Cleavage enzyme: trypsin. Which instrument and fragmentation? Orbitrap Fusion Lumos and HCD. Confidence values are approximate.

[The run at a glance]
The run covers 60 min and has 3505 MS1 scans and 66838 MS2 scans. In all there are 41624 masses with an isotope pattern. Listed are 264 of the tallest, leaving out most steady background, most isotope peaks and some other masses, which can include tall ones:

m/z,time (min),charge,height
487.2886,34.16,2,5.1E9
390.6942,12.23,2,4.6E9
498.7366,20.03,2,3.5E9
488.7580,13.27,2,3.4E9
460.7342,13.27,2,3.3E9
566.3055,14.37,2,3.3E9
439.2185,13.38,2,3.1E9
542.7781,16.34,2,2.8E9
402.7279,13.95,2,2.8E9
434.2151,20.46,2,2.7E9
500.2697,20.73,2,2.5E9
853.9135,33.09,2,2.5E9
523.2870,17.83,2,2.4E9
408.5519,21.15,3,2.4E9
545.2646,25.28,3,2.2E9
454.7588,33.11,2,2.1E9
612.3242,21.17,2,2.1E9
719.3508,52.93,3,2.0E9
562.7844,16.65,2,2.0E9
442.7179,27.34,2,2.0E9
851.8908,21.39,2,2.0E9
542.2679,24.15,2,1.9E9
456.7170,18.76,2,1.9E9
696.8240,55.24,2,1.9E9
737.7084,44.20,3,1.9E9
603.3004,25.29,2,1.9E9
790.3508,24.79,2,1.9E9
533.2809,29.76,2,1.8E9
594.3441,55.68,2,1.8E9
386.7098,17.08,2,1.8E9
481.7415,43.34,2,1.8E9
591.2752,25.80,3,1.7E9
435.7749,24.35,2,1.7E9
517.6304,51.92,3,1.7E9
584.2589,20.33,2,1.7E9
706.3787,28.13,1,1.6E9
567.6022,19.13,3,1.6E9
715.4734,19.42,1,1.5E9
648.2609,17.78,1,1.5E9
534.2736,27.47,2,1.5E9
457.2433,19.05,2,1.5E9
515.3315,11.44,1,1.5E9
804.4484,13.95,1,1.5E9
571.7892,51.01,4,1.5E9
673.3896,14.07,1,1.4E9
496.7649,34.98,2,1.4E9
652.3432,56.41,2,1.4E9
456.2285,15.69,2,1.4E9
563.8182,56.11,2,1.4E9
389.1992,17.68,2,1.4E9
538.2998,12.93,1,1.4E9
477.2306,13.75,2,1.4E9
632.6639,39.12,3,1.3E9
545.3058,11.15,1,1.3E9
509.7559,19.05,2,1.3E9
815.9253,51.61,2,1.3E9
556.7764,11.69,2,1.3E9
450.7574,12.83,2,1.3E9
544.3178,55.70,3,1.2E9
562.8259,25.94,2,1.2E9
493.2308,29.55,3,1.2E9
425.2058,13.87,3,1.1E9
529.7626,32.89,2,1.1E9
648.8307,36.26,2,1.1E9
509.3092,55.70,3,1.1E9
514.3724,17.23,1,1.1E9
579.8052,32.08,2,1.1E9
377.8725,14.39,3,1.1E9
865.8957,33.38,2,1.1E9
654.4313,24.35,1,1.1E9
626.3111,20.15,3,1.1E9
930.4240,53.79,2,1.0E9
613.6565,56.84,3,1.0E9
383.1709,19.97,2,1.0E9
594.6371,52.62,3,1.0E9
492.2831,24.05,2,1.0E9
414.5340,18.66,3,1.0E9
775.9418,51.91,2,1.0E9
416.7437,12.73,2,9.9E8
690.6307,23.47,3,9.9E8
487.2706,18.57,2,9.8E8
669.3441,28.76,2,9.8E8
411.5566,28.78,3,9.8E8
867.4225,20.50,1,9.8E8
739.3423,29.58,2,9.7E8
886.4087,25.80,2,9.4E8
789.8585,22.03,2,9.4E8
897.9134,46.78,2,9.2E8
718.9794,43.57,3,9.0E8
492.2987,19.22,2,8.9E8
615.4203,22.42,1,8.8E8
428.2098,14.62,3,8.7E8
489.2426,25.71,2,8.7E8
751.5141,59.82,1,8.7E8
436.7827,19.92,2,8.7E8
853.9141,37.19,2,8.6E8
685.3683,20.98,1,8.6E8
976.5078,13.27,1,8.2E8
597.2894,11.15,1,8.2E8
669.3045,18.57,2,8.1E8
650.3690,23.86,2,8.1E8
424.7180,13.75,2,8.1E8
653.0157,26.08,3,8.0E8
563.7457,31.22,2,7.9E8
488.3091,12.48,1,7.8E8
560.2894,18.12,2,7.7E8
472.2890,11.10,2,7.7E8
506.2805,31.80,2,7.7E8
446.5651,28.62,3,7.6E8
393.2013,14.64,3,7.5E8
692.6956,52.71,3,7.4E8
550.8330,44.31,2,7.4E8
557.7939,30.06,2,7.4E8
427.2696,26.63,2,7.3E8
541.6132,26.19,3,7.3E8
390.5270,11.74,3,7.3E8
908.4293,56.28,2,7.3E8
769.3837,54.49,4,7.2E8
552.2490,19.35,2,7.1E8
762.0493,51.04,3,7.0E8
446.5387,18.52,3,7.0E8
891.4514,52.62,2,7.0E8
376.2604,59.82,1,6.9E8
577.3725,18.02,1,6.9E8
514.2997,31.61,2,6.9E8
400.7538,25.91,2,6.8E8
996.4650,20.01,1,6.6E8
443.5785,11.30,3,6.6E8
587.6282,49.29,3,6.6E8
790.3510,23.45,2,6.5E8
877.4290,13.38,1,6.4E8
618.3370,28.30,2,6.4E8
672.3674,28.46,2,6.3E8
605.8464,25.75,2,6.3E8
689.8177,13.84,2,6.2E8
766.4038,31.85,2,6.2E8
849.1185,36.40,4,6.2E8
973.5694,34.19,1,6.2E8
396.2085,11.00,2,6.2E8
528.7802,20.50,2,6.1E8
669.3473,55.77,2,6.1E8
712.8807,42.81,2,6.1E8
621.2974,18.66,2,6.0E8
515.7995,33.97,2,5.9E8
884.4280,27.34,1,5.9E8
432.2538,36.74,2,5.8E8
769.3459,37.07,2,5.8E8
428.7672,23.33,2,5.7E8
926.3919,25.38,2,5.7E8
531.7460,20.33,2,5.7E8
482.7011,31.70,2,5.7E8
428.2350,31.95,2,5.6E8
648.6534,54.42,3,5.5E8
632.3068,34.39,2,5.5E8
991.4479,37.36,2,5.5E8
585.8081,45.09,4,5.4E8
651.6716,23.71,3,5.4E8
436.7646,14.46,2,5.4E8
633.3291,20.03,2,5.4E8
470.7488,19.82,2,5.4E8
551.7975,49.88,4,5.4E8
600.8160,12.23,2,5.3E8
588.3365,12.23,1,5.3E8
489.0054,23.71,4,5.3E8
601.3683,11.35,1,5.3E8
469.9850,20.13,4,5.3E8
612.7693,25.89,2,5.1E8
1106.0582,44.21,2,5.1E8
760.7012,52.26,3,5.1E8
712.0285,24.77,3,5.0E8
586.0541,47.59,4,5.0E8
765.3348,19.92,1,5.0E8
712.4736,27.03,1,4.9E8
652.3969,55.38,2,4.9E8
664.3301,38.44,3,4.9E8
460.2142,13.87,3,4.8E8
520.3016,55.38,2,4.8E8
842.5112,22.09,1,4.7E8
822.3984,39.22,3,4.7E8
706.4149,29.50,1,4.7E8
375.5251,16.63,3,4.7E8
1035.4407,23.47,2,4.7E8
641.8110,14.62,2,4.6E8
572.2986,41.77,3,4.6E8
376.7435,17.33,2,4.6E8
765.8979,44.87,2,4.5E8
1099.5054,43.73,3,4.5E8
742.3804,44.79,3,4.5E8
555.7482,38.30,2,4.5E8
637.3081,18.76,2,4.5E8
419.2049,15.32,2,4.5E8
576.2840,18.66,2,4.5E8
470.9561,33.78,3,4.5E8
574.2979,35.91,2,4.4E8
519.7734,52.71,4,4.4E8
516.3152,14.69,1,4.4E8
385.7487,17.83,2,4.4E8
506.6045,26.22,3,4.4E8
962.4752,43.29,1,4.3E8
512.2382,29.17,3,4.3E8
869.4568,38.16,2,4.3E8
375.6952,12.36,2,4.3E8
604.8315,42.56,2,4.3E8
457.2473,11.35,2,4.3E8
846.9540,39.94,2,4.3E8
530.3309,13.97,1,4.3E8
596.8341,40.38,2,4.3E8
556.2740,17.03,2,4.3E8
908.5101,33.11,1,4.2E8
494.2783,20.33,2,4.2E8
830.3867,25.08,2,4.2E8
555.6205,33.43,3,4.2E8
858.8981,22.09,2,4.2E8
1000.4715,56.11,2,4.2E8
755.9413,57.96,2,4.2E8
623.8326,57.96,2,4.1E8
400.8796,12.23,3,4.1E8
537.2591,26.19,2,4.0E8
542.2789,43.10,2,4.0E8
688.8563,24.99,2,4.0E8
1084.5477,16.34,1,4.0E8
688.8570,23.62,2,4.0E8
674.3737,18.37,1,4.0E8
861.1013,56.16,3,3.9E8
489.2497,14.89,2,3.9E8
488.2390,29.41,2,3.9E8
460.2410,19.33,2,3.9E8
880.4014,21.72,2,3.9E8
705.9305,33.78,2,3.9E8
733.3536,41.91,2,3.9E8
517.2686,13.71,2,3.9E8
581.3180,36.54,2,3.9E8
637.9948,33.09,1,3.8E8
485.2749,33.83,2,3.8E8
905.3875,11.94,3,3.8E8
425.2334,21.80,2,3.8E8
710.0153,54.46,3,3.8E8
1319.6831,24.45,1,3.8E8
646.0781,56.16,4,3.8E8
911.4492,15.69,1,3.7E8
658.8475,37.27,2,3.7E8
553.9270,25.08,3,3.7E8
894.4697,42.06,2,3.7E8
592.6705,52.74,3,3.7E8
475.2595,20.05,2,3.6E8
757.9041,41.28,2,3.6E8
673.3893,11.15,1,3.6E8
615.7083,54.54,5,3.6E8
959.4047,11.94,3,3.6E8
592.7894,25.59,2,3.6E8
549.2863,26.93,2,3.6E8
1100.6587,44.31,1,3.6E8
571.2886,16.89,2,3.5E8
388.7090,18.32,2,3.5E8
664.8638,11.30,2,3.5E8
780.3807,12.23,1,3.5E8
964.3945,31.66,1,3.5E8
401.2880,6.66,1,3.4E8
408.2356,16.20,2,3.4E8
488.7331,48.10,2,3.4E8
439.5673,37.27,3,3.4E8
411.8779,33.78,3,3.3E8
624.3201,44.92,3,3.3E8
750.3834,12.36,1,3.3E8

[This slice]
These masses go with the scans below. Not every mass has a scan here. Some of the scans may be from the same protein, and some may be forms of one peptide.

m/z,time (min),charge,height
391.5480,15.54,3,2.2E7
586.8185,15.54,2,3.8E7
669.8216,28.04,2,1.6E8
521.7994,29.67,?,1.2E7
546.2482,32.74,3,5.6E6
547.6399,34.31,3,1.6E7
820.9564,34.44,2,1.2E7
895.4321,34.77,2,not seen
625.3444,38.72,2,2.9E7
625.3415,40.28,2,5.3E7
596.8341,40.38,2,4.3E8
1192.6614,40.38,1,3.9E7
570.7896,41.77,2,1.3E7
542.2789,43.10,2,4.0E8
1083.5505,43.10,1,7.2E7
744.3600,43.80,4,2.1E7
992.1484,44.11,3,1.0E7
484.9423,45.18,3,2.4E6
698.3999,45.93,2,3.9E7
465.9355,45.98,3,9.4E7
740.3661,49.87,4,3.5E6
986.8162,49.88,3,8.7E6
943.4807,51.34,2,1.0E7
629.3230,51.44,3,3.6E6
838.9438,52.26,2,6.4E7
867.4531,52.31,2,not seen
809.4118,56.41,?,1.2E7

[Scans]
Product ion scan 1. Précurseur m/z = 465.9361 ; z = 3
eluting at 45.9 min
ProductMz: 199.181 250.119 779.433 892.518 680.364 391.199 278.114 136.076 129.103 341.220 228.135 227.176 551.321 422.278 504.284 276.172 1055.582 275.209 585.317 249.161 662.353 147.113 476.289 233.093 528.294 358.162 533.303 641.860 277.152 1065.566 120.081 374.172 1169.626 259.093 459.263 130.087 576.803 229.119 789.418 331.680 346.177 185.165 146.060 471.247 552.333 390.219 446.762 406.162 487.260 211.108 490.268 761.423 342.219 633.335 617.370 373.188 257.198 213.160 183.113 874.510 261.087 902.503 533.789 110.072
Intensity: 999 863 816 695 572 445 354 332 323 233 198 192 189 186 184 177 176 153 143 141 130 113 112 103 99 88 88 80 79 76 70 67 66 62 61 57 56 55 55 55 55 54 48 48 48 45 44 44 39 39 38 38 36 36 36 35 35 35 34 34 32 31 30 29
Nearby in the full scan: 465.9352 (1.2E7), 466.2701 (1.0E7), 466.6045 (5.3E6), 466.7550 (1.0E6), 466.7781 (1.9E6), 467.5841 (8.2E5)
Plausible peptides: {"LINYLVEEFKK": 0.99}
Labelled peaks:
* 120.081 = imm F
* 129.103 = y1-H2O
* 130.087 = y1-NH3
* 136.076 = imm Y
* 147.113 = y1
* 185.165 = internal LV-CO
* 199.181 = a2
* 211.108 = internal VE-H2O
* 213.160 = internal LV
* 227.176 = b2
* 228.135 = internal IN
* 229.119 = internal VE
* 250.119 = internal NY-CO
* 257.198 = y2-H2O
* 259.093 = internal EE
* 275.209 = y2
* 276.172 = internal FK
* 278.114 = internal NY
* 331.680 = y5-H2O^2+
* 341.220 = b3
* 358.162 = internal VEE
* 390.219 = y6^2+
* 391.199 = internal INY
* 406.162 = internal EEF
* 422.278 = y3
* 446.762 = y7^2+
* 471.247 = internal LVEE
* 476.289 = a4
* 487.260 = b4-NH3
* 490.268 = internal NYLV
* 504.284 = b4
* 528.294 = y8^2+
* 551.321 = y4
* 576.803 = y9-NH3^2+
* 585.317 = y9^2+
* 617.370 = b5
* 641.860 = y10^2+
* 662.353 = y5-H2O
* 680.364 = y5
* 761.423 = y6-H2O
* 779.433 = y6
* 874.510 = y7-H2O
* 892.518 = y7
* 1055.582 = y8
* 1169.626 = y9

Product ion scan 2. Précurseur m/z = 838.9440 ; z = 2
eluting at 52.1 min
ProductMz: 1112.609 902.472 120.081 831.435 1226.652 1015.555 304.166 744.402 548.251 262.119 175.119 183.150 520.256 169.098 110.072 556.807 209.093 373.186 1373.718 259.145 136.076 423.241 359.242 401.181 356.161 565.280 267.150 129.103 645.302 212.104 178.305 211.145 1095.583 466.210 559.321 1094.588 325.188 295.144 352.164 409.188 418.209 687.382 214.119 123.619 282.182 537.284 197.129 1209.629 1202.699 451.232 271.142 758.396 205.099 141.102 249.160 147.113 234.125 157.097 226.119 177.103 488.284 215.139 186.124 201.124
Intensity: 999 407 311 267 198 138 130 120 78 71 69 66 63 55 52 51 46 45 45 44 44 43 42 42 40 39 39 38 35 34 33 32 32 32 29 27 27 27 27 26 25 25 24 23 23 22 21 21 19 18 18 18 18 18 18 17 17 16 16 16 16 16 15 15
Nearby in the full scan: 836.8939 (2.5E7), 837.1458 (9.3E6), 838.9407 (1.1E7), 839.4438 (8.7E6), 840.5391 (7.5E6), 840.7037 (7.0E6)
Plausible peptides: {"VGFFNPIASGQAEALR": 0.99}
Labelled peaks:
* 120.081 = imm F
* 129.103 = a2
* 157.097 = b2
* 175.119 = y1
* 177.103 = internal GF-CO
* 183.150 = internal PI-CO
* 205.099 = internal GF
* 211.145 = internal PI
* 212.104 = internal NP
* 234.125 = internal FN-CO
* 262.119 = internal FN
* 267.150 = internal FF-CO
* 282.182 = internal PIA
* 295.144 = internal FF
* 304.166 = b3
* 325.188 = internal NPI
* 352.164 = internal GFF
* 359.242 = y3
* 409.188 = internal FFN
* 423.241 = a4
* 451.232 = b4
* 466.210 = internal GFFN
* 488.284 = y4
* 537.284 = a5
* 548.251 = b5-NH3
* 556.807 = y11^2+
* 559.321 = y5
* 565.280 = b5
* 645.302 = b6-NH3
* 687.382 = y6
* 744.402 = y7
* 758.396 = b7-NH3
* 831.435 = y8
* 902.472 = y9
* 1015.555 = y10
* 1094.588 = y11-H2O
* 1095.583 = y11-NH3
* 1112.609 = y11
* 1209.629 = y12-NH3
* 1226.652 = y12
* 1373.718 = y13

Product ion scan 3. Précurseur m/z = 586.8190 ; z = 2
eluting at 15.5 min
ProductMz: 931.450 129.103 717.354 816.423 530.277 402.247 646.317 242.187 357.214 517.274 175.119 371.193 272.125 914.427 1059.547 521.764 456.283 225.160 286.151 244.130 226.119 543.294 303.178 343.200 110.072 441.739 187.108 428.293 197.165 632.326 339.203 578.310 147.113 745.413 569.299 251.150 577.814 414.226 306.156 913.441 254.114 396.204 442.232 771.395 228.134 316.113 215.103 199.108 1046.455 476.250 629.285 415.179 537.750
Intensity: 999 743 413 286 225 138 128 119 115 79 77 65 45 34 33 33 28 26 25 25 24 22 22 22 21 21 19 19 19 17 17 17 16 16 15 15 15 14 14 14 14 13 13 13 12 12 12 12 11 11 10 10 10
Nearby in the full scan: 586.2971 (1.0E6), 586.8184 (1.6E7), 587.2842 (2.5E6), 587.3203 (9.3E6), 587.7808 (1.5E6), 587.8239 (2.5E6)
Plausible peptides: no reliable match

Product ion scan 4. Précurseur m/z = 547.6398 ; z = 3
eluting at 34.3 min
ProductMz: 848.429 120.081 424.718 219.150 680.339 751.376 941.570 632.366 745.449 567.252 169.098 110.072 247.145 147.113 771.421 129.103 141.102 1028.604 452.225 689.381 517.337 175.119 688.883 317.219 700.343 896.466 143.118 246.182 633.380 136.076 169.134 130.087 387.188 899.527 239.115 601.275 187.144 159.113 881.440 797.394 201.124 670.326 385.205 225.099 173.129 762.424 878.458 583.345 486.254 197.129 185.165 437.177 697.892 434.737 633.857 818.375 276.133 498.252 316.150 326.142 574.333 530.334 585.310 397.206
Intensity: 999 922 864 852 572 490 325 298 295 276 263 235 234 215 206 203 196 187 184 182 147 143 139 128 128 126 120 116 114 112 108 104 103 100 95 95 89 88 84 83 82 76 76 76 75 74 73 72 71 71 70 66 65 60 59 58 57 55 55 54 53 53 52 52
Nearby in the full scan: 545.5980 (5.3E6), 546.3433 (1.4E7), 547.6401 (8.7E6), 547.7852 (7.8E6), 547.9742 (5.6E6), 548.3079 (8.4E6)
Plausible peptides: {"VFQTHSPVIDSIAVK": 0.99}
Labelled peaks:
* 110.072 = imm H
* 120.081 = imm F
* 129.103 = y1-H2O
* 130.087 = y1-NH3
* 147.113 = y1
* 159.113 = y3^2+
* 169.134 = internal PV-CO
* 173.129 = internal SI-CO
* 197.129 = internal PV
* 201.124 = internal SI
* 219.150 = a2
* 225.099 = internal HS
* 239.115 = internal TH
* 246.182 = y2
* 247.145 = b2
* 276.133 = internal FQ
* 316.150 = internal IDS
* 317.219 = y3
* 387.188 = internal DSIA
* 517.337 = y5
* 574.333 = y11-H2O^2+
* 632.366 = y6
* 633.857 = y12^2+
* 688.883 = y13-H2O^2+
* 689.381 = y13-NH3^2+
* 697.892 = y13^2+
* 700.343 = b6
* 745.449 = y7
* 762.424 = y14-H2O^2+
* 771.421 = y14^2+
* 797.394 = b7
* 878.458 = b8-H2O
* 896.466 = b8
* 941.570 = y9
* 1028.604 = y10
Probable second peptide in the scan: VFPAIDYNR, 2+, precursor 547.79. Ions: y1 175.119, y3 452.225, y4 567.252, y5 680.339, y6 751.376, y7 848.429

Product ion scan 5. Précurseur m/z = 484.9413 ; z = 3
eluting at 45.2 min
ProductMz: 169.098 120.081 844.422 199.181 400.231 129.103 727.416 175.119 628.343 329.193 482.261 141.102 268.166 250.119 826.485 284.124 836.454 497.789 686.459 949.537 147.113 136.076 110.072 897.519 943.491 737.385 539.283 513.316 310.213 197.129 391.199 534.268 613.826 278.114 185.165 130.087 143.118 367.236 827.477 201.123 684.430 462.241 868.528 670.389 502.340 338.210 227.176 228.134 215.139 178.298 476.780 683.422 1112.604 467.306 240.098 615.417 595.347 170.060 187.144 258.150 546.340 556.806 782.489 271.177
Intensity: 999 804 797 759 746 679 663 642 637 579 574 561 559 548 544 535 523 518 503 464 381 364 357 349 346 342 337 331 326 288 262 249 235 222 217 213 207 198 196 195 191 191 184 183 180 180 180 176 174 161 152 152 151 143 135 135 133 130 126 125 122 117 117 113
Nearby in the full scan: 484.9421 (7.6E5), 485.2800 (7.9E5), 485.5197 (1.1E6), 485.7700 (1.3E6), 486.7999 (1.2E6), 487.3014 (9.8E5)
Plausible peptides: {"LINYLVEE[Carbamidomethyl]FKK": 0.25, "LINYLVE[Carbamidomethyl]EFKK": 0.25, "LINYLVEEFK[Carbamidomethyl]K": 0.20}
These differ only in where the modification sits.
Labelled peaks (top candidate):
* 120.081 = imm F
* 129.103 = y1-H2O
* 130.087 = y1-NH3
* 136.076 = imm Y
* 147.113 = y1
* 199.181 = a2
* 227.176 = b2
* 391.199 = internal INY
* 556.806 = y8^2+
* 613.826 = y9^2+
* 737.385 = y5
* 836.454 = y6
* 949.537 = y7
* 1112.604 = y8

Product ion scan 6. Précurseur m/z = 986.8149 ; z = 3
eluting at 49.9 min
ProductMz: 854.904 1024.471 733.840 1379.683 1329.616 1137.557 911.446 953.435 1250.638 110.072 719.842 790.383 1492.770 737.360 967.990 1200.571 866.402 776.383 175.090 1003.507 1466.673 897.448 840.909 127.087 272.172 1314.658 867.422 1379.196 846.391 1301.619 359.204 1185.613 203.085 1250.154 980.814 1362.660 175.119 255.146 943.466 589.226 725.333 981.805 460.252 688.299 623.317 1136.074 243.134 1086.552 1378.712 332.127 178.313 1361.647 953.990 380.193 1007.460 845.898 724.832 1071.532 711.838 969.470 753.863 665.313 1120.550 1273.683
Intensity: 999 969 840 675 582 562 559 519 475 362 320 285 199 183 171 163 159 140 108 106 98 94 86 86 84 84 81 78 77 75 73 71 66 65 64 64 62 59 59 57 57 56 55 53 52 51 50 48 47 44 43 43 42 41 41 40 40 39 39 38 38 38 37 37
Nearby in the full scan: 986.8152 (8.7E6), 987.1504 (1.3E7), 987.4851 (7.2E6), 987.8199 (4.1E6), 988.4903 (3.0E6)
Plausible peptides: {"AMEQEVVRQEEHIELIASENYTSPR": 0.99}
Labelled peaks:
* 110.072 = imm H
* 175.090 = a2
* 175.119 = y1
* 203.085 = b2
* 243.134 = internal IE
* 255.146 = y2-NH3
* 272.172 = y2
* 332.127 = b3
* 359.204 = y3
* 380.193 = internal EHI
* 460.252 = y4
* 589.226 = b5
* 623.317 = y5
* 665.313 = b11^2+
* 688.299 = b6
* 724.832 = b12-H2O^2+
* 725.333 = b12-NH3^2+
* 733.840 = b12^2+
* 737.360 = y6
* 790.383 = b13^2+
* 845.898 = b14-H2O^2+
* 846.391 = b14-NH3^2+
* 854.904 = b14^2+
* 866.402 = y7
* 911.446 = b15^2+
* 943.466 = b8
* 953.435 = y8
* 967.990 = b16^2+
* 980.814 = precursor-H2O^3+
* 1003.507 = b17^2+
* 1024.471 = y9
* 1071.532 = b9
* 1136.074 = y19^2+
* 1137.557 = y10
* 1185.613 = y20^2+
* 1200.571 = b10
* 1250.638 = y11
* 1301.619 = a11
* 1329.616 = b11
* 1362.660 = y12-NH3
* 1379.683 = y12
* 1466.673 = b12
* 1492.770 = y13

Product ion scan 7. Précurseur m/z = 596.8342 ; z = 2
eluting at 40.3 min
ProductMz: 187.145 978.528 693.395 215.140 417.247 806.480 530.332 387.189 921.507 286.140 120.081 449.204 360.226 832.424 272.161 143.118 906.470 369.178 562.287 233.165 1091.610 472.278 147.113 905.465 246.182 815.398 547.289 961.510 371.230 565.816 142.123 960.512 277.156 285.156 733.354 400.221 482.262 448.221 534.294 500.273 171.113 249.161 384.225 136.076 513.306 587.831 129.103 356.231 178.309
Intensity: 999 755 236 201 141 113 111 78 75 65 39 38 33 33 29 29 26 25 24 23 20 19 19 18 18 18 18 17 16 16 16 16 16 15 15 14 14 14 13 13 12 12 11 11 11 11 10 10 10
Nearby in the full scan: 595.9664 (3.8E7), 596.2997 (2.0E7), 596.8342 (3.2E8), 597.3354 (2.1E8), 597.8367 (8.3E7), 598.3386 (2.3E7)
Plausible peptides: {"TLGDIYLGNVK": 0.99}
Labelled peaks:
* 129.103 = y1-H2O
* 136.076 = imm Y
* 143.118 = internal LG-CO
* 147.113 = y1
* 171.113 = internal LG
* 187.145 = a2
* 215.140 = b2
* 246.182 = y2
* 249.161 = internal IY-CO
* 272.161 = b3
* 277.156 = internal IY
* 285.156 = internal LGN
* 286.140 = internal LGD
* 360.226 = y3
* 369.178 = b4-H2O
* 384.225 = internal LGNV
* 387.189 = b4
* 400.221 = y4-NH3
* 417.247 = y4
* 448.221 = internal YLGN
* 449.204 = internal GDIY
* 472.278 = a5
* 482.262 = b5-H2O
* 500.273 = b5
* 513.306 = y5-NH3
* 530.332 = y5
* 587.831 = precursor-H2O^2+
* 693.395 = y6
* 806.480 = y7
* 921.507 = y8
* 960.512 = y9-H2O
* 961.510 = y9-NH3
* 978.528 = y9
* 1091.610 = y10

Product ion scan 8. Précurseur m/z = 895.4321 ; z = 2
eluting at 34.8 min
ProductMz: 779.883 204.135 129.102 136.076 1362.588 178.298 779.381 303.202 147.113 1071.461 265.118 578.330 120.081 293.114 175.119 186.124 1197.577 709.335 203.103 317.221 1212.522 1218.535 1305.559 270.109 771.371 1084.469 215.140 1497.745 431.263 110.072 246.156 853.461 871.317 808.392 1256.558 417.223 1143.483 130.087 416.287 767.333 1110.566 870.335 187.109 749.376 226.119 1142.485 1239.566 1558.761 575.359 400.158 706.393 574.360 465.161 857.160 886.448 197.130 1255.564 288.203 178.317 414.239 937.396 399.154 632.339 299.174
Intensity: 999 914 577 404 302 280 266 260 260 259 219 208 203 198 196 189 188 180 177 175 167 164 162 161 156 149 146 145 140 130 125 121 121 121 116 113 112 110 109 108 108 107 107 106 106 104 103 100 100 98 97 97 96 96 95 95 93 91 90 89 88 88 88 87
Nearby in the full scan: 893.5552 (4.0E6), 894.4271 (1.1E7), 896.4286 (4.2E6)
Plausible peptides: {"YEGDKSEQFQFNIGK": 0.90}
Labelled peaks:
* 120.081 = imm F
* 129.102 = y1-H2O
* 130.087 = y1-NH3
* 136.076 = imm Y
* 147.113 = y1
* 186.124 = y2-H2O
* 187.109 = y2-NH3
* 204.135 = y2
* 265.118 = a2
* 293.114 = b2
* 317.221 = y3
* 414.239 = y4-NH3
* 431.263 = y4
* 465.161 = b4
* 578.330 = y5
* 706.393 = y6
* 749.376 = y13^2+
* 853.461 = y7
* 937.396 = b8
* 1084.469 = b9
* 1110.566 = y9
* 1197.577 = y10
* 1212.522 = b10
* 1497.745 = y13

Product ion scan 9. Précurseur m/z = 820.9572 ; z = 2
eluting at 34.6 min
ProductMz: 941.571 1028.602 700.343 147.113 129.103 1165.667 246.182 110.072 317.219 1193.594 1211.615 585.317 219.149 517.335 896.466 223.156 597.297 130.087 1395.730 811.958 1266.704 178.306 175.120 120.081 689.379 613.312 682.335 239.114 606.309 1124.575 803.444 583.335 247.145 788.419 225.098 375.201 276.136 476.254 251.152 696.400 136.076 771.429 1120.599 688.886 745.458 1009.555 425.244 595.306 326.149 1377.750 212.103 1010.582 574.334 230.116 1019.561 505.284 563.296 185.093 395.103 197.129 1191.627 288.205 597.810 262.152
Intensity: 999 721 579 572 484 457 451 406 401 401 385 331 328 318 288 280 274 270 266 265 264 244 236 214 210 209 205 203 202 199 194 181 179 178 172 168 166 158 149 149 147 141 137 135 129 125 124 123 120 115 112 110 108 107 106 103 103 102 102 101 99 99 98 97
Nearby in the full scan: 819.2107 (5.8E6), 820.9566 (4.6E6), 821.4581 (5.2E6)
The same neutral mass as scan 4, in a different charge state and at about the same time. Shared peaks include that scan's y1, y2, y3, y5, y7, y9, y10 and y14^2+.
Plausible peptides: {"VFQTHSPVIDSIAVK": 0.99}
Labelled peaks:
* 110.072 = imm H
* 120.081 = imm F
* 129.103 = y1-H2O
* 130.087 = y1-NH3
* 147.113 = y1
* 185.093 = internal SP
* 197.129 = internal PV
* 212.103 = internal QT-H2O
* 219.149 = a2
* 225.098 = internal HS
* 230.116 = internal QT
* 239.114 = internal TH
* 246.182 = y2
* 247.145 = b2
* 276.136 = internal FQ
* 317.219 = y3
* 326.149 = internal THS
* 375.201 = b3
* 425.244 = internal PVID
* 476.254 = b4
* 505.284 = b9^2+
* 517.335 = y5
* 574.334 = y11-H2O^2+
* 583.335 = y11^2+
* 585.317 = a5
* 595.306 = b5-H2O
* 597.297 = b11-H2O^2+
* 606.309 = b11^2+
* 613.312 = b5
* 682.335 = b6-H2O
* 688.886 = y13-H2O^2+
* 689.379 = y13-NH3^2+
* 700.343 = b6
* 745.458 = y7
* 771.429 = y14^2+
* 811.958 = precursor-H2O^2+
* 896.466 = b8
* 941.571 = y9
* 1009.555 = b9
* 1010.582 = y10-H2O
* 1028.602 = y10
* 1124.575 = b10
* 1165.667 = y11
* 1193.594 = b11-H2O
* 1211.615 = b11
* 1266.704 = y12
* 1377.750 = y13-NH3
* 1395.730 = b13

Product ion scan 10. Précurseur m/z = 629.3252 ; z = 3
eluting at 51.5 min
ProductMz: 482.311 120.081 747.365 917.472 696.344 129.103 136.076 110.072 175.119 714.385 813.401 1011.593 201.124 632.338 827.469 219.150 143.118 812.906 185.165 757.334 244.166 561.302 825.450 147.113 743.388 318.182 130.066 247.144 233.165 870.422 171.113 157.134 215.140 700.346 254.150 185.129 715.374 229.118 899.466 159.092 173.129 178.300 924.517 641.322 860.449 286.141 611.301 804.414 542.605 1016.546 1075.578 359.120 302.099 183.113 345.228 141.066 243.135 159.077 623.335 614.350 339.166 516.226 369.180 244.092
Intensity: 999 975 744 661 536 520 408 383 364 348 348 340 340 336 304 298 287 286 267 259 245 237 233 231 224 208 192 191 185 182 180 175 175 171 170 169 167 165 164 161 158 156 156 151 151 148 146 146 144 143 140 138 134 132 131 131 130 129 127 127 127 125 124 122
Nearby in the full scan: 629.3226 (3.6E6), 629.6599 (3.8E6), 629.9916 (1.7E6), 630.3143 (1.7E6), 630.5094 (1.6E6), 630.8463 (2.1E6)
Plausible peptides: {"AAQEIEDIVGIDATDAVR": 0.99}
Labelled peaks:
* 175.119 = y1
* 286.141 = internal GID
* 345.228 = y3
* 561.302 = y5
* 632.338 = y6
* 747.365 = y7
* 757.334 = b7
* 860.449 = y8
* 870.422 = b8
* 899.466 = y9-H2O
* 917.472 = y9
* 1016.546 = y10

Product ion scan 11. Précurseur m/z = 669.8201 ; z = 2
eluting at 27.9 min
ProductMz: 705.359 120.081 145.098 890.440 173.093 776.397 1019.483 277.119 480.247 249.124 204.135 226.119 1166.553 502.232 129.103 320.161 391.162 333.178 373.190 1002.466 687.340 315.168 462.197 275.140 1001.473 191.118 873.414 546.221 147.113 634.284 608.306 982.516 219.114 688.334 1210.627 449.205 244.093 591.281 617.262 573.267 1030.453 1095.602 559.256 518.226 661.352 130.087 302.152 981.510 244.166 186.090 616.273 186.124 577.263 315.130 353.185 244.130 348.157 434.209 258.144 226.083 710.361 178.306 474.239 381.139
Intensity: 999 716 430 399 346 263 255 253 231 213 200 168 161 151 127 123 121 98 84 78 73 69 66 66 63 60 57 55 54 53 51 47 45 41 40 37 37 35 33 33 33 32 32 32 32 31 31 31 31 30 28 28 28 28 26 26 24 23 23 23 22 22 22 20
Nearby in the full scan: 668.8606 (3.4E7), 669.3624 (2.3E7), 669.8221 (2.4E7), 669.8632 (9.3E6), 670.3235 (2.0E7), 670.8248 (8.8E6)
Plausible peptides: unassigned

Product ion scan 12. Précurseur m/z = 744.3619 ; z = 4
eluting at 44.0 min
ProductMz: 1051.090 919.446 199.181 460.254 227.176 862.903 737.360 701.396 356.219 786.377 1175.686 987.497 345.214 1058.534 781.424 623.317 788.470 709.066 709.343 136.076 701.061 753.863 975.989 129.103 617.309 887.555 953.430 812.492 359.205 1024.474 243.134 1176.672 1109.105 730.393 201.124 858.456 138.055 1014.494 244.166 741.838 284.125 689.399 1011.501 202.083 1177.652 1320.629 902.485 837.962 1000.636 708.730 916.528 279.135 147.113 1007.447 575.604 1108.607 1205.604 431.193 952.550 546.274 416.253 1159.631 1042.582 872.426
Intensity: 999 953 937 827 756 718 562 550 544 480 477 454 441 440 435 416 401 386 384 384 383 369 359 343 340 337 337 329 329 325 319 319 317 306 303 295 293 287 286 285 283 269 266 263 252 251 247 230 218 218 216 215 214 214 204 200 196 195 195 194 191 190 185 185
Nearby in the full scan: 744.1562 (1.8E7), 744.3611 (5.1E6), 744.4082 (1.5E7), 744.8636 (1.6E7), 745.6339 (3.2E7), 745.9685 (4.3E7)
Relative to scan 6, the neutral mass is about 16.00 Da heavier. Recurring here: that scan's y3, y4, y5, y6, y8 and y9. Shifted by that mass, divided by the ion's charge: that scan's b12^2+ to 741.838, b14^2+ to 862.903, b15^2+ to 919.446, b16^2+ to 975.989, b17^2+ to 1011.501.
Plausible peptides: {"AM[Oxidation]EQEVVRQEEHIELIASENYTSPR": 0.90}
Labelled peaks:
* 136.076 = imm Y
* 284.125 = b3-CH4SO
* 356.219 = internal IEL
* 359.205 = y3
* 460.254 = y4
* 575.604 = b14^3+
* 617.309 = y11-NH3^2+
* 623.317 = y5
* 737.360 = y6
* 741.838 = b12^2+
* 862.903 = b14^2+
* 919.446 = b15^2+
* 953.430 = y8
* 975.989 = b16^2+
* 1007.447 = y9-NH3
* 1011.501 = b17^2+
* 1024.474 = y9

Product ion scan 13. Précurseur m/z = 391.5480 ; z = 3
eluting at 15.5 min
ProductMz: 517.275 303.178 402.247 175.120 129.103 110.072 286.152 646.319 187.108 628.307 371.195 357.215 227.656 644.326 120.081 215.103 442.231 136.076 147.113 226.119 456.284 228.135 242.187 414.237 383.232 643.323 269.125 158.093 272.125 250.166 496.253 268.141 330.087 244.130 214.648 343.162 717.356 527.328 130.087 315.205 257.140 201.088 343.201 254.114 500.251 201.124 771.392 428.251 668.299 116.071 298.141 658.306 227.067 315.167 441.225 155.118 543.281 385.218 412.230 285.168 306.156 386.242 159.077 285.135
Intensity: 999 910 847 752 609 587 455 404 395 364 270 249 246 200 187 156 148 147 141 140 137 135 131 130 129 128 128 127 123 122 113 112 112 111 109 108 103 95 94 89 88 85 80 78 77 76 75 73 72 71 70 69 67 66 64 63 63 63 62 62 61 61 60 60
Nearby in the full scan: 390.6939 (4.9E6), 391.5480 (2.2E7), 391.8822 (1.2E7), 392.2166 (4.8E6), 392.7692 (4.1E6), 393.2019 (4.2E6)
Plausible peptides: no peptide assigned

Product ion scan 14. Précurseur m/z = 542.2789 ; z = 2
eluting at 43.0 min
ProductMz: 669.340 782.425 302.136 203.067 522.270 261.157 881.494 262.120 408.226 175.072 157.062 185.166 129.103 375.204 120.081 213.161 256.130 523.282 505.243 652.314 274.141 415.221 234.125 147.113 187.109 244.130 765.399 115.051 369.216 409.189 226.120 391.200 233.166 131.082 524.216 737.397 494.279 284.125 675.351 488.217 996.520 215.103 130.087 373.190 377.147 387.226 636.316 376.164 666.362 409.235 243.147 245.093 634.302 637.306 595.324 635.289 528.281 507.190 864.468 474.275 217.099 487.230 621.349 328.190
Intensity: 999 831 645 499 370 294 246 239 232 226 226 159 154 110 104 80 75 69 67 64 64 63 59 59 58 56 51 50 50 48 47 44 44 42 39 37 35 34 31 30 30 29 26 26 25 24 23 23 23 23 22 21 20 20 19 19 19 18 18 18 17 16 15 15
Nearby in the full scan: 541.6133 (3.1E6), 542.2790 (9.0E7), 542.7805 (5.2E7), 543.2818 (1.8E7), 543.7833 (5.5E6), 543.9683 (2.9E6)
Plausible peptides: {"SDVLFNFNK": 0.99}
Labelled peaks:
* 120.081 = imm F
* 129.103 = y1-H2O
* 130.087 = y1-NH3
* 147.113 = y1
* 175.072 = a2
* 185.166 = internal VL-CO
* 187.109 = internal DV-CO
* 203.067 = b2
* 213.161 = internal VL
* 215.103 = internal DV
* 234.125 = internal FN-CO
* 243.147 = y2-H2O
* 244.130 = y2-NH3
* 261.157 = y2
* 262.120 = internal FN
* 274.141 = a3
* 284.125 = b3-H2O
* 302.136 = b3
* 328.190 = internal DVL
* 375.204 = internal LFN
* 376.164 = internal NFN
* 387.226 = a4
* 391.200 = y3-NH3
* 408.226 = y3
* 409.189 = internal FNF
* 415.221 = b4
* 474.275 = internal VLFN
* 505.243 = y4-NH3
* 522.270 = y4
* 652.314 = y5-NH3
* 669.340 = y5
* 765.399 = y6-NH3
* 782.425 = y6
* 864.468 = y7-NH3
* 881.494 = y7
* 996.520 = y8

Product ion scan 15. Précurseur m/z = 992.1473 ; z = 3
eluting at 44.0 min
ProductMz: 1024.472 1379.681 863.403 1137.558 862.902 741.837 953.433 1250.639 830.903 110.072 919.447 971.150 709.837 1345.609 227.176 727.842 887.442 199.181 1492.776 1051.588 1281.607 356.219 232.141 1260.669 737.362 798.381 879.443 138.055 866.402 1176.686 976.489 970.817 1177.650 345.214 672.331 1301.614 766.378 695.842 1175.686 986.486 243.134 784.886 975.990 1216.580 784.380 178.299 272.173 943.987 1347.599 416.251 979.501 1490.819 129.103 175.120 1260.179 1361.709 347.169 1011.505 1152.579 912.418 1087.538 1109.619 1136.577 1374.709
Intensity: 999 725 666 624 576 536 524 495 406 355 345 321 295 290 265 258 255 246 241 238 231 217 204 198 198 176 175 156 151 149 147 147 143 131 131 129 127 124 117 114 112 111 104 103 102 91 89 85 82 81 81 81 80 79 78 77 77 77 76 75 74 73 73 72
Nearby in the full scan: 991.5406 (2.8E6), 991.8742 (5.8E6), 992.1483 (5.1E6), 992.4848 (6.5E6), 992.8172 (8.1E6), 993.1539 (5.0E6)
Same neutral mass as scan 12, at another charge and at about the same time. Recurring here: that scan's b12^2+, b14^2+, b15^2+, b16^2+, b17^2+, y6, y8 and y9.
Plausible peptides: {"AM[Oxidation]EQEVVRQEEHIELIASENYTSPR": 0.99}
Labelled peaks:
* 110.072 = imm H
* 175.120 = y1
* 199.181 = internal LI-CO
* 227.176 = internal LI
* 243.134 = internal IE
* 272.173 = y2
* 356.219 = internal IEL
* 737.362 = y6
* 741.837 = b12^2+
* 798.381 = b13^2+
* 862.902 = b14^2+
* 863.403 = b14^2+ isotope
* 866.402 = y7
* 919.447 = b15^2+
* 953.433 = y8
* 970.817 = precursor-CH4SO^3+
* 971.150 = precursor-CH4SO^3+ isotope
* 975.990 = b16^2+
* 976.489 = b16^2+ isotope
* 1011.505 = b17^2+
* 1024.472 = y9
* 1137.558 = y10
* 1250.639 = y11
* 1281.607 = b11-CH4SO
* 1345.609 = b11
* 1379.681 = y12
* 1492.776 = y13

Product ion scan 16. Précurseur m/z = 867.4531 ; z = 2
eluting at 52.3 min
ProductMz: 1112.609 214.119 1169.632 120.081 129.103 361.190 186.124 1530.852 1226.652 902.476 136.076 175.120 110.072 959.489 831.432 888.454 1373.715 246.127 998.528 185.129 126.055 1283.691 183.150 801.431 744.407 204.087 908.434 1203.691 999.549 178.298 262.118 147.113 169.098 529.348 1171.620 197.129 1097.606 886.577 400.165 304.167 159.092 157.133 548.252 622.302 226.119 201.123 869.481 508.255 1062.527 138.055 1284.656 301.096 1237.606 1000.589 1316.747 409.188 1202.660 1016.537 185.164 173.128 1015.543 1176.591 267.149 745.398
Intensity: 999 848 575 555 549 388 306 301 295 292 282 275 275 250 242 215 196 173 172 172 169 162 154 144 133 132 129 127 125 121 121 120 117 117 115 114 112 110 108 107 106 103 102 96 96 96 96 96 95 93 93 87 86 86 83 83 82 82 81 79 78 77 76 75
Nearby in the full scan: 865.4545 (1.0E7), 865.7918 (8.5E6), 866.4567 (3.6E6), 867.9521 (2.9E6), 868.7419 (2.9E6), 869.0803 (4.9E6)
Relative to scan 2, this peptide measures about 57.02 Da heavier. The peaks in common include scan 2's y1, y7, y8, y9, y10, y11, y12 and y13. Moved by the same mass: that scan's b2 to 214.119, b3 to 361.190, b4 to 508.255, b5 to 622.302.
Plausible peptides: {"[Carbamidomethyl]-VGFFNPIASGQAEALR": 0.70}
Labelled peaks:
* 120.081 = imm F
* 129.103 = a1
* 157.133 = internal IA-CO
* 175.120 = y1
* 185.129 = internal IA
* 186.124 = a2
* 214.119 = b2
* 262.118 = internal FN
* 361.190 = b3
* 409.188 = internal FFN
* 508.255 = b4
* 622.302 = b5
* 744.407 = y7
* 831.432 = y8
* 902.476 = y9
* 998.528 = y10-NH3
* 1015.543 = y10
* 1112.609 = y11
* 1226.652 = y12
* 1373.715 = y13

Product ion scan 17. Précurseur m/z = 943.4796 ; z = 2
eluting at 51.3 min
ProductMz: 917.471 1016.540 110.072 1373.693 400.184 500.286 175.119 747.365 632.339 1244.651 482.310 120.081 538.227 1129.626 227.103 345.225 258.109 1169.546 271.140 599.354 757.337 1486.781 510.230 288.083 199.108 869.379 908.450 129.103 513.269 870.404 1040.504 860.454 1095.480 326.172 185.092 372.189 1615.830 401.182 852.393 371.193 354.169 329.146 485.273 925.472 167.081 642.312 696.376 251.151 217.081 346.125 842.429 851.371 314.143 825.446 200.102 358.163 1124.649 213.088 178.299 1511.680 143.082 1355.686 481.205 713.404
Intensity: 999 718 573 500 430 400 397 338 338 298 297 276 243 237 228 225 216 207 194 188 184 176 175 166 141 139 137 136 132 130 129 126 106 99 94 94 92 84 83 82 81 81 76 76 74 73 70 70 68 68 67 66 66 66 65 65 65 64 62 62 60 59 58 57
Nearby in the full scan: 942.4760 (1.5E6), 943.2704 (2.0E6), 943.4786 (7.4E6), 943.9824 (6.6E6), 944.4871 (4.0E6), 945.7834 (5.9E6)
The same neutral mass as scan 10, in a different charge state and at about the same time. Shared peaks include that scan's b7, y1, y3, y6, y7, y8, y9 and y10.
Plausible peptides: {"AAQEIEDIVGIDATDAVR": 0.99}
Labelled peaks:
* 143.082 = b2
* 175.119 = y1
* 200.102 = internal AQ
* 217.081 = internal TD
* 258.109 = internal QE
* 271.140 = b3
* 329.146 = internal AQE
* 345.225 = y3
* 358.163 = internal IED
* 371.193 = internal QEI
* 372.189 = a4
* 400.184 = b4
* 485.273 = a5
* 513.269 = b5
* 632.339 = y6
* 642.312 = b6
* 747.365 = y7
* 757.337 = b7
* 860.454 = y8
* 917.471 = y9
* 1016.540 = y10
* 1129.626 = y11
* 1244.651 = y12
* 1355.686 = y13-H2O
* 1373.693 = y13
* 1486.781 = y14
* 1615.830 = y15

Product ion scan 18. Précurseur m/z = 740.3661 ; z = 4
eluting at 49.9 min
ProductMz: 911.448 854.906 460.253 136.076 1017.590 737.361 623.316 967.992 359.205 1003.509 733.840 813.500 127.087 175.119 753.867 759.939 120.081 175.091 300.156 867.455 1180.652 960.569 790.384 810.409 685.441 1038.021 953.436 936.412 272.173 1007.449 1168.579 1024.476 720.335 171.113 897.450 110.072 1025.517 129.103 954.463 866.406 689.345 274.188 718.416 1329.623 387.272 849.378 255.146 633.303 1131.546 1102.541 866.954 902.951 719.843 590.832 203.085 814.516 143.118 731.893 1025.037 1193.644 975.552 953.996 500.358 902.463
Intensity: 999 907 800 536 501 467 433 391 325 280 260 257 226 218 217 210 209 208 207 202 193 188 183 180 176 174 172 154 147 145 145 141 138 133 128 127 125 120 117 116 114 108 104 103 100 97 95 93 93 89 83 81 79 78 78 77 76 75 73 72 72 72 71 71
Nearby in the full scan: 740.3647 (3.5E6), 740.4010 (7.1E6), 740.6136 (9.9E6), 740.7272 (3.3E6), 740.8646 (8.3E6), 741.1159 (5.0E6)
Same neutral mass as scan 6, at another charge and at about the same time. The peaks in common include that scan's y2, y3, y4, y5, y6, y7, y8 and y9.
Plausible peptides: {"AMEQEVVRQEEHIELIASENYTSPR": 0.99}
Labelled peaks:
* 110.072 = imm H
* 136.076 = imm Y
* 175.091 = a2
* 175.119 = y1
* 203.085 = b2
* 255.146 = y2-NH3
* 272.173 = y2
* 359.205 = y3
* 460.253 = y4
* 623.316 = y5
* 720.335 = y6-NH3
* 733.840 = b12^2+
* 737.361 = y6
* 790.384 = b13^2+
* 849.378 = y7-NH3
* 854.906 = b14^2+
* 866.406 = y7
* 911.448 = b15^2+
* 936.412 = y8-NH3
* 953.436 = y8
* 967.992 = b16^2+
* 1003.509 = b17^2+
* 1007.449 = y9-NH3
* 1024.476 = y9
* 1038.021 = b18-H2O^2+
* 1102.541 = b19-H2O^2+
* 1329.623 = b11
Probable second peptide in the scan: LGEYGFQNALIVR, 2+, precursor 740.40. Ions: b2 171.113, y2 274.188, b3 300.156, y3 387.272, y4 500.358, y6 685.441, y7 813.500, y8 960.569, y9 1017.590, y10 1180.652

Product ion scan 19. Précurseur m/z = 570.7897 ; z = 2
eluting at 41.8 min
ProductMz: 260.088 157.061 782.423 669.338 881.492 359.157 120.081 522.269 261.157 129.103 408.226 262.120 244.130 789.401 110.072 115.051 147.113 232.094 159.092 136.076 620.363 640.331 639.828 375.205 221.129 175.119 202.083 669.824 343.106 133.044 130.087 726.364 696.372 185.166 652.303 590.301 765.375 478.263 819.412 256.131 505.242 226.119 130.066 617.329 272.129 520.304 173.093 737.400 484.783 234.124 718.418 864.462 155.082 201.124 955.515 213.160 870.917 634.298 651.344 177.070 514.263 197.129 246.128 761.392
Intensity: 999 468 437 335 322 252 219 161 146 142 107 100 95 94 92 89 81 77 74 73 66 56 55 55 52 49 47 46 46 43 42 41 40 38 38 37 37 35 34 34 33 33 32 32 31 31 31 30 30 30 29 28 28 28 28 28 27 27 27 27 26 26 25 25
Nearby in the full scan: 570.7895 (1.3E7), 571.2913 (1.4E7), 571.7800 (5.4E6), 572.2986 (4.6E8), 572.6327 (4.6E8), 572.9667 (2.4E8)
Plausible peptides: {"SD[Carbamidomethyl]VLFNFNK": 0.45, "[Carbamidomethyl]-SDVLFNFNK": 0.25}
These differ only in where the modification sits.
Labelled peaks (top candidate):
* 120.081 = imm F
* 129.103 = y1-H2O
* 130.087 = y1-NH3
* 147.113 = y1
* 185.166 = internal VL-CO
* 213.160 = internal VL
* 232.094 = a2
* 234.124 = internal FN-CO
* 244.130 = y2-NH3
* 260.088 = b2
* 261.157 = y2
* 262.120 = internal FN
* 359.157 = b3
* 375.205 = internal LFN
* 408.226 = y3
* 505.242 = y4-NH3
* 522.269 = y4
* 669.338 = y5
* 782.423 = y6
* 864.462 = y7-NH3
* 881.492 = y7

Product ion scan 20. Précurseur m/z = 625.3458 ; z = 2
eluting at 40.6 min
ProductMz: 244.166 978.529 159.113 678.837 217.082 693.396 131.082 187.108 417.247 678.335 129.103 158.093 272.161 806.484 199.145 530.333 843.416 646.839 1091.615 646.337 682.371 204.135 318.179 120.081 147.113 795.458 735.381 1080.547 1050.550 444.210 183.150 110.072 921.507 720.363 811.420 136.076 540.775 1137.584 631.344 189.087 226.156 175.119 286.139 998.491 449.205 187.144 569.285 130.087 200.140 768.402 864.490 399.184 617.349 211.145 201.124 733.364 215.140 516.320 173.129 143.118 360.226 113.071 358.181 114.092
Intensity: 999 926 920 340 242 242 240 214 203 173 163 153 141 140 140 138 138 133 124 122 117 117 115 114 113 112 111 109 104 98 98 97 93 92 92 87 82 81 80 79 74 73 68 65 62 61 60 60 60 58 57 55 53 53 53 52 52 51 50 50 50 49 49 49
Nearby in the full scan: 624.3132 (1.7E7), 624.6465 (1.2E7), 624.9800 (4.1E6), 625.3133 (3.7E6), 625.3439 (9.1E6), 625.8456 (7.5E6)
Against scan 7, this peptide measures about 57.02 Da heavier. Shared peaks include that scan's y3, y4, y5, y6, y7, y8, y9 and y10. Moved by the same mass: that scan's b2 to 272.161, b4 to 444.210.
Plausible peptides: {"[Carbamidomethyl]-TLGDIYLGNVK": 0.75}
Labelled peaks:
* 129.103 = y1-H2O
* 130.087 = y1-NH3
* 131.082 = a1
* 136.076 = imm Y
* 147.113 = y1
* 244.166 = a2
* 272.161 = b2
* 286.139 = internal LGD
* 360.226 = y3
* 417.247 = y4
* 444.210 = b4
* 449.205 = internal GDIY
* 530.333 = y5
* 693.396 = y6
* 720.363 = b6
* 806.484 = y7
* 921.507 = y8
* 978.529 = y9
* 1091.615 = y10

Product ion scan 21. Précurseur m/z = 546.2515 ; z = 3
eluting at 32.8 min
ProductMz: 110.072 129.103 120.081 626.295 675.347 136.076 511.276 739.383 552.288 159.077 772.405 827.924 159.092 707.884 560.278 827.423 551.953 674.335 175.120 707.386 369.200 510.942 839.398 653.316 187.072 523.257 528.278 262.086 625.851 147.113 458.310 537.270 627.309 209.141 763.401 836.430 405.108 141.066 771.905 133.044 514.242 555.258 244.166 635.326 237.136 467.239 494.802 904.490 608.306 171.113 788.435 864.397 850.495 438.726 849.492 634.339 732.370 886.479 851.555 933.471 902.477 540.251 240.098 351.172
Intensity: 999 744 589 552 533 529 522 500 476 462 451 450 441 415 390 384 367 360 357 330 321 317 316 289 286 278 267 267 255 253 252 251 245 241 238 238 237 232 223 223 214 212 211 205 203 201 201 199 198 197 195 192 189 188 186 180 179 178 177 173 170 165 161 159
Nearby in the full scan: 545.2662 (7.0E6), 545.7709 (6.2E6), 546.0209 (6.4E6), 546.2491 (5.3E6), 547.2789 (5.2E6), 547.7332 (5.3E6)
Plausible peptides: no peptide assigned

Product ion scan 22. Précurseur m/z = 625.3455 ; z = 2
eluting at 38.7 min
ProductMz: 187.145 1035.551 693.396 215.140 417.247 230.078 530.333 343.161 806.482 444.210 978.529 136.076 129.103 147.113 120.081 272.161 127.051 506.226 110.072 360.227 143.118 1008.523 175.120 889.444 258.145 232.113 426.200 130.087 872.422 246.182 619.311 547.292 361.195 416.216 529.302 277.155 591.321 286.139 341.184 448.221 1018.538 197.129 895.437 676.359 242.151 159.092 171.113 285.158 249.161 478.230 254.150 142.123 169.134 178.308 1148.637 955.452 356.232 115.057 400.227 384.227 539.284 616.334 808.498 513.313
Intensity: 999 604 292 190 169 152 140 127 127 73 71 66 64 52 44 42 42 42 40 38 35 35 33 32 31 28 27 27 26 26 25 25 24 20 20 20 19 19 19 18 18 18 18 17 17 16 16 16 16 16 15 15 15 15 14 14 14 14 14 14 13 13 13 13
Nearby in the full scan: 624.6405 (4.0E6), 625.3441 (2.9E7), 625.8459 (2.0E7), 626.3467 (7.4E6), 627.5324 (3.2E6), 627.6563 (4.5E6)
Compared with scan 7, the neutral mass is about 57.02 Da heavier. The peaks in common include scan 7's b3, y1, y2, y3, y4, y5, y6 and y7. Shifted by that mass: scan 7's b4 to 444.210, y8 to 978.529, y9 to 1035.551, y10 to 1148.637.
Plausible peptides: {"TLGD[Carbamidomethyl]IYLGNVK": 0.90}
Labelled peaks:
* 129.103 = y1-H2O
* 130.087 = y1-NH3
* 136.076 = imm Y
* 143.118 = internal LG-CO
* 147.113 = y1
* 171.113 = internal LG
* 187.145 = a2
* 197.129 = b2-H2O
* 215.140 = b2
* 230.078 = internal GD[Carbamidomethyl]
* 246.182 = y2
* 249.161 = internal IY-CO
* 254.150 = b3-H2O
* 258.145 = internal D[Carbamidomethyl]I-CO
* 272.161 = b3
* 277.155 = internal IY
* 285.158 = internal LGN
* 286.139 = internal D[Carbamidomethyl]I
* 343.161 = internal LGD[Carbamidomethyl]
* 360.227 = y3
* 384.227 = internal LGNV
* 416.216 = a4
* 417.247 = y4
* 426.200 = b4-H2O
* 444.210 = b4
* 448.221 = internal YLGN
* 506.226 = internal GD[Carbamidomethyl]IY
* 530.333 = y5
* 539.284 = b5-H2O
* 616.334 = precursor-H2O^2+
* 693.396 = y6
* 806.482 = y7
* 978.529 = y8
* 1035.551 = y9
* 1148.637 = y10

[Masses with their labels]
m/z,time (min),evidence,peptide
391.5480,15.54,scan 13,not assigned
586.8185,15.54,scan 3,not assigned
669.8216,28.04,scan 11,not assigned
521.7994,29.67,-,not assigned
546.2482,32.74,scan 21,not assigned
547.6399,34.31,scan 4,VFQTHSPVIDSIAVK
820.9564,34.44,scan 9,VFQTHSPVIDSIAVK
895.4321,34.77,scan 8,YEGDKSEQFQFNIGK
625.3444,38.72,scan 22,TLGD[Carbamidomethyl]IYLGNVK
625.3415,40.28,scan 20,[Carbamidomethyl]-TLGDIYLGNVK (uncertain)
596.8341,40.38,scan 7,TLGDIYLGNVK
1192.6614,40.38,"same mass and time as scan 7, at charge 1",TLGDIYLGNVK
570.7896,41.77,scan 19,SD[Carbamidomethyl]VLFNFNK (only a guess)
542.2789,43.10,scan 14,SDVLFNFNK
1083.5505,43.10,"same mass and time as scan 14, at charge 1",SDVLFNFNK
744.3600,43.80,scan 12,AM[Oxidation]EQEVVRQEEHIELIASENYTSPR
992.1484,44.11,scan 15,AM[Oxidation]EQEVVRQEEHIELIASENYTSPR
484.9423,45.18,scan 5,LINYLVEE[Carbamidomethyl]FKK (only a guess)
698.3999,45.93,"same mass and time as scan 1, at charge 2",LINYLVEEFKK
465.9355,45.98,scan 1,LINYLVEEFKK
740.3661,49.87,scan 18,AMEQEVVRQEEHIELIASENYTSPR
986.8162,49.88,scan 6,AMEQEVVRQEEHIELIASENYTSPR
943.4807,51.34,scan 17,AAQEIEDIVGIDATDAVR
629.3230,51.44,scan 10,AAQEIEDIVGIDATDAVR
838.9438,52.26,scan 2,VGFFNPIASGQAEALR
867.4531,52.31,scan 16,[Carbamidomethyl]-VGFFNPIASGQAEALR (uncertain)
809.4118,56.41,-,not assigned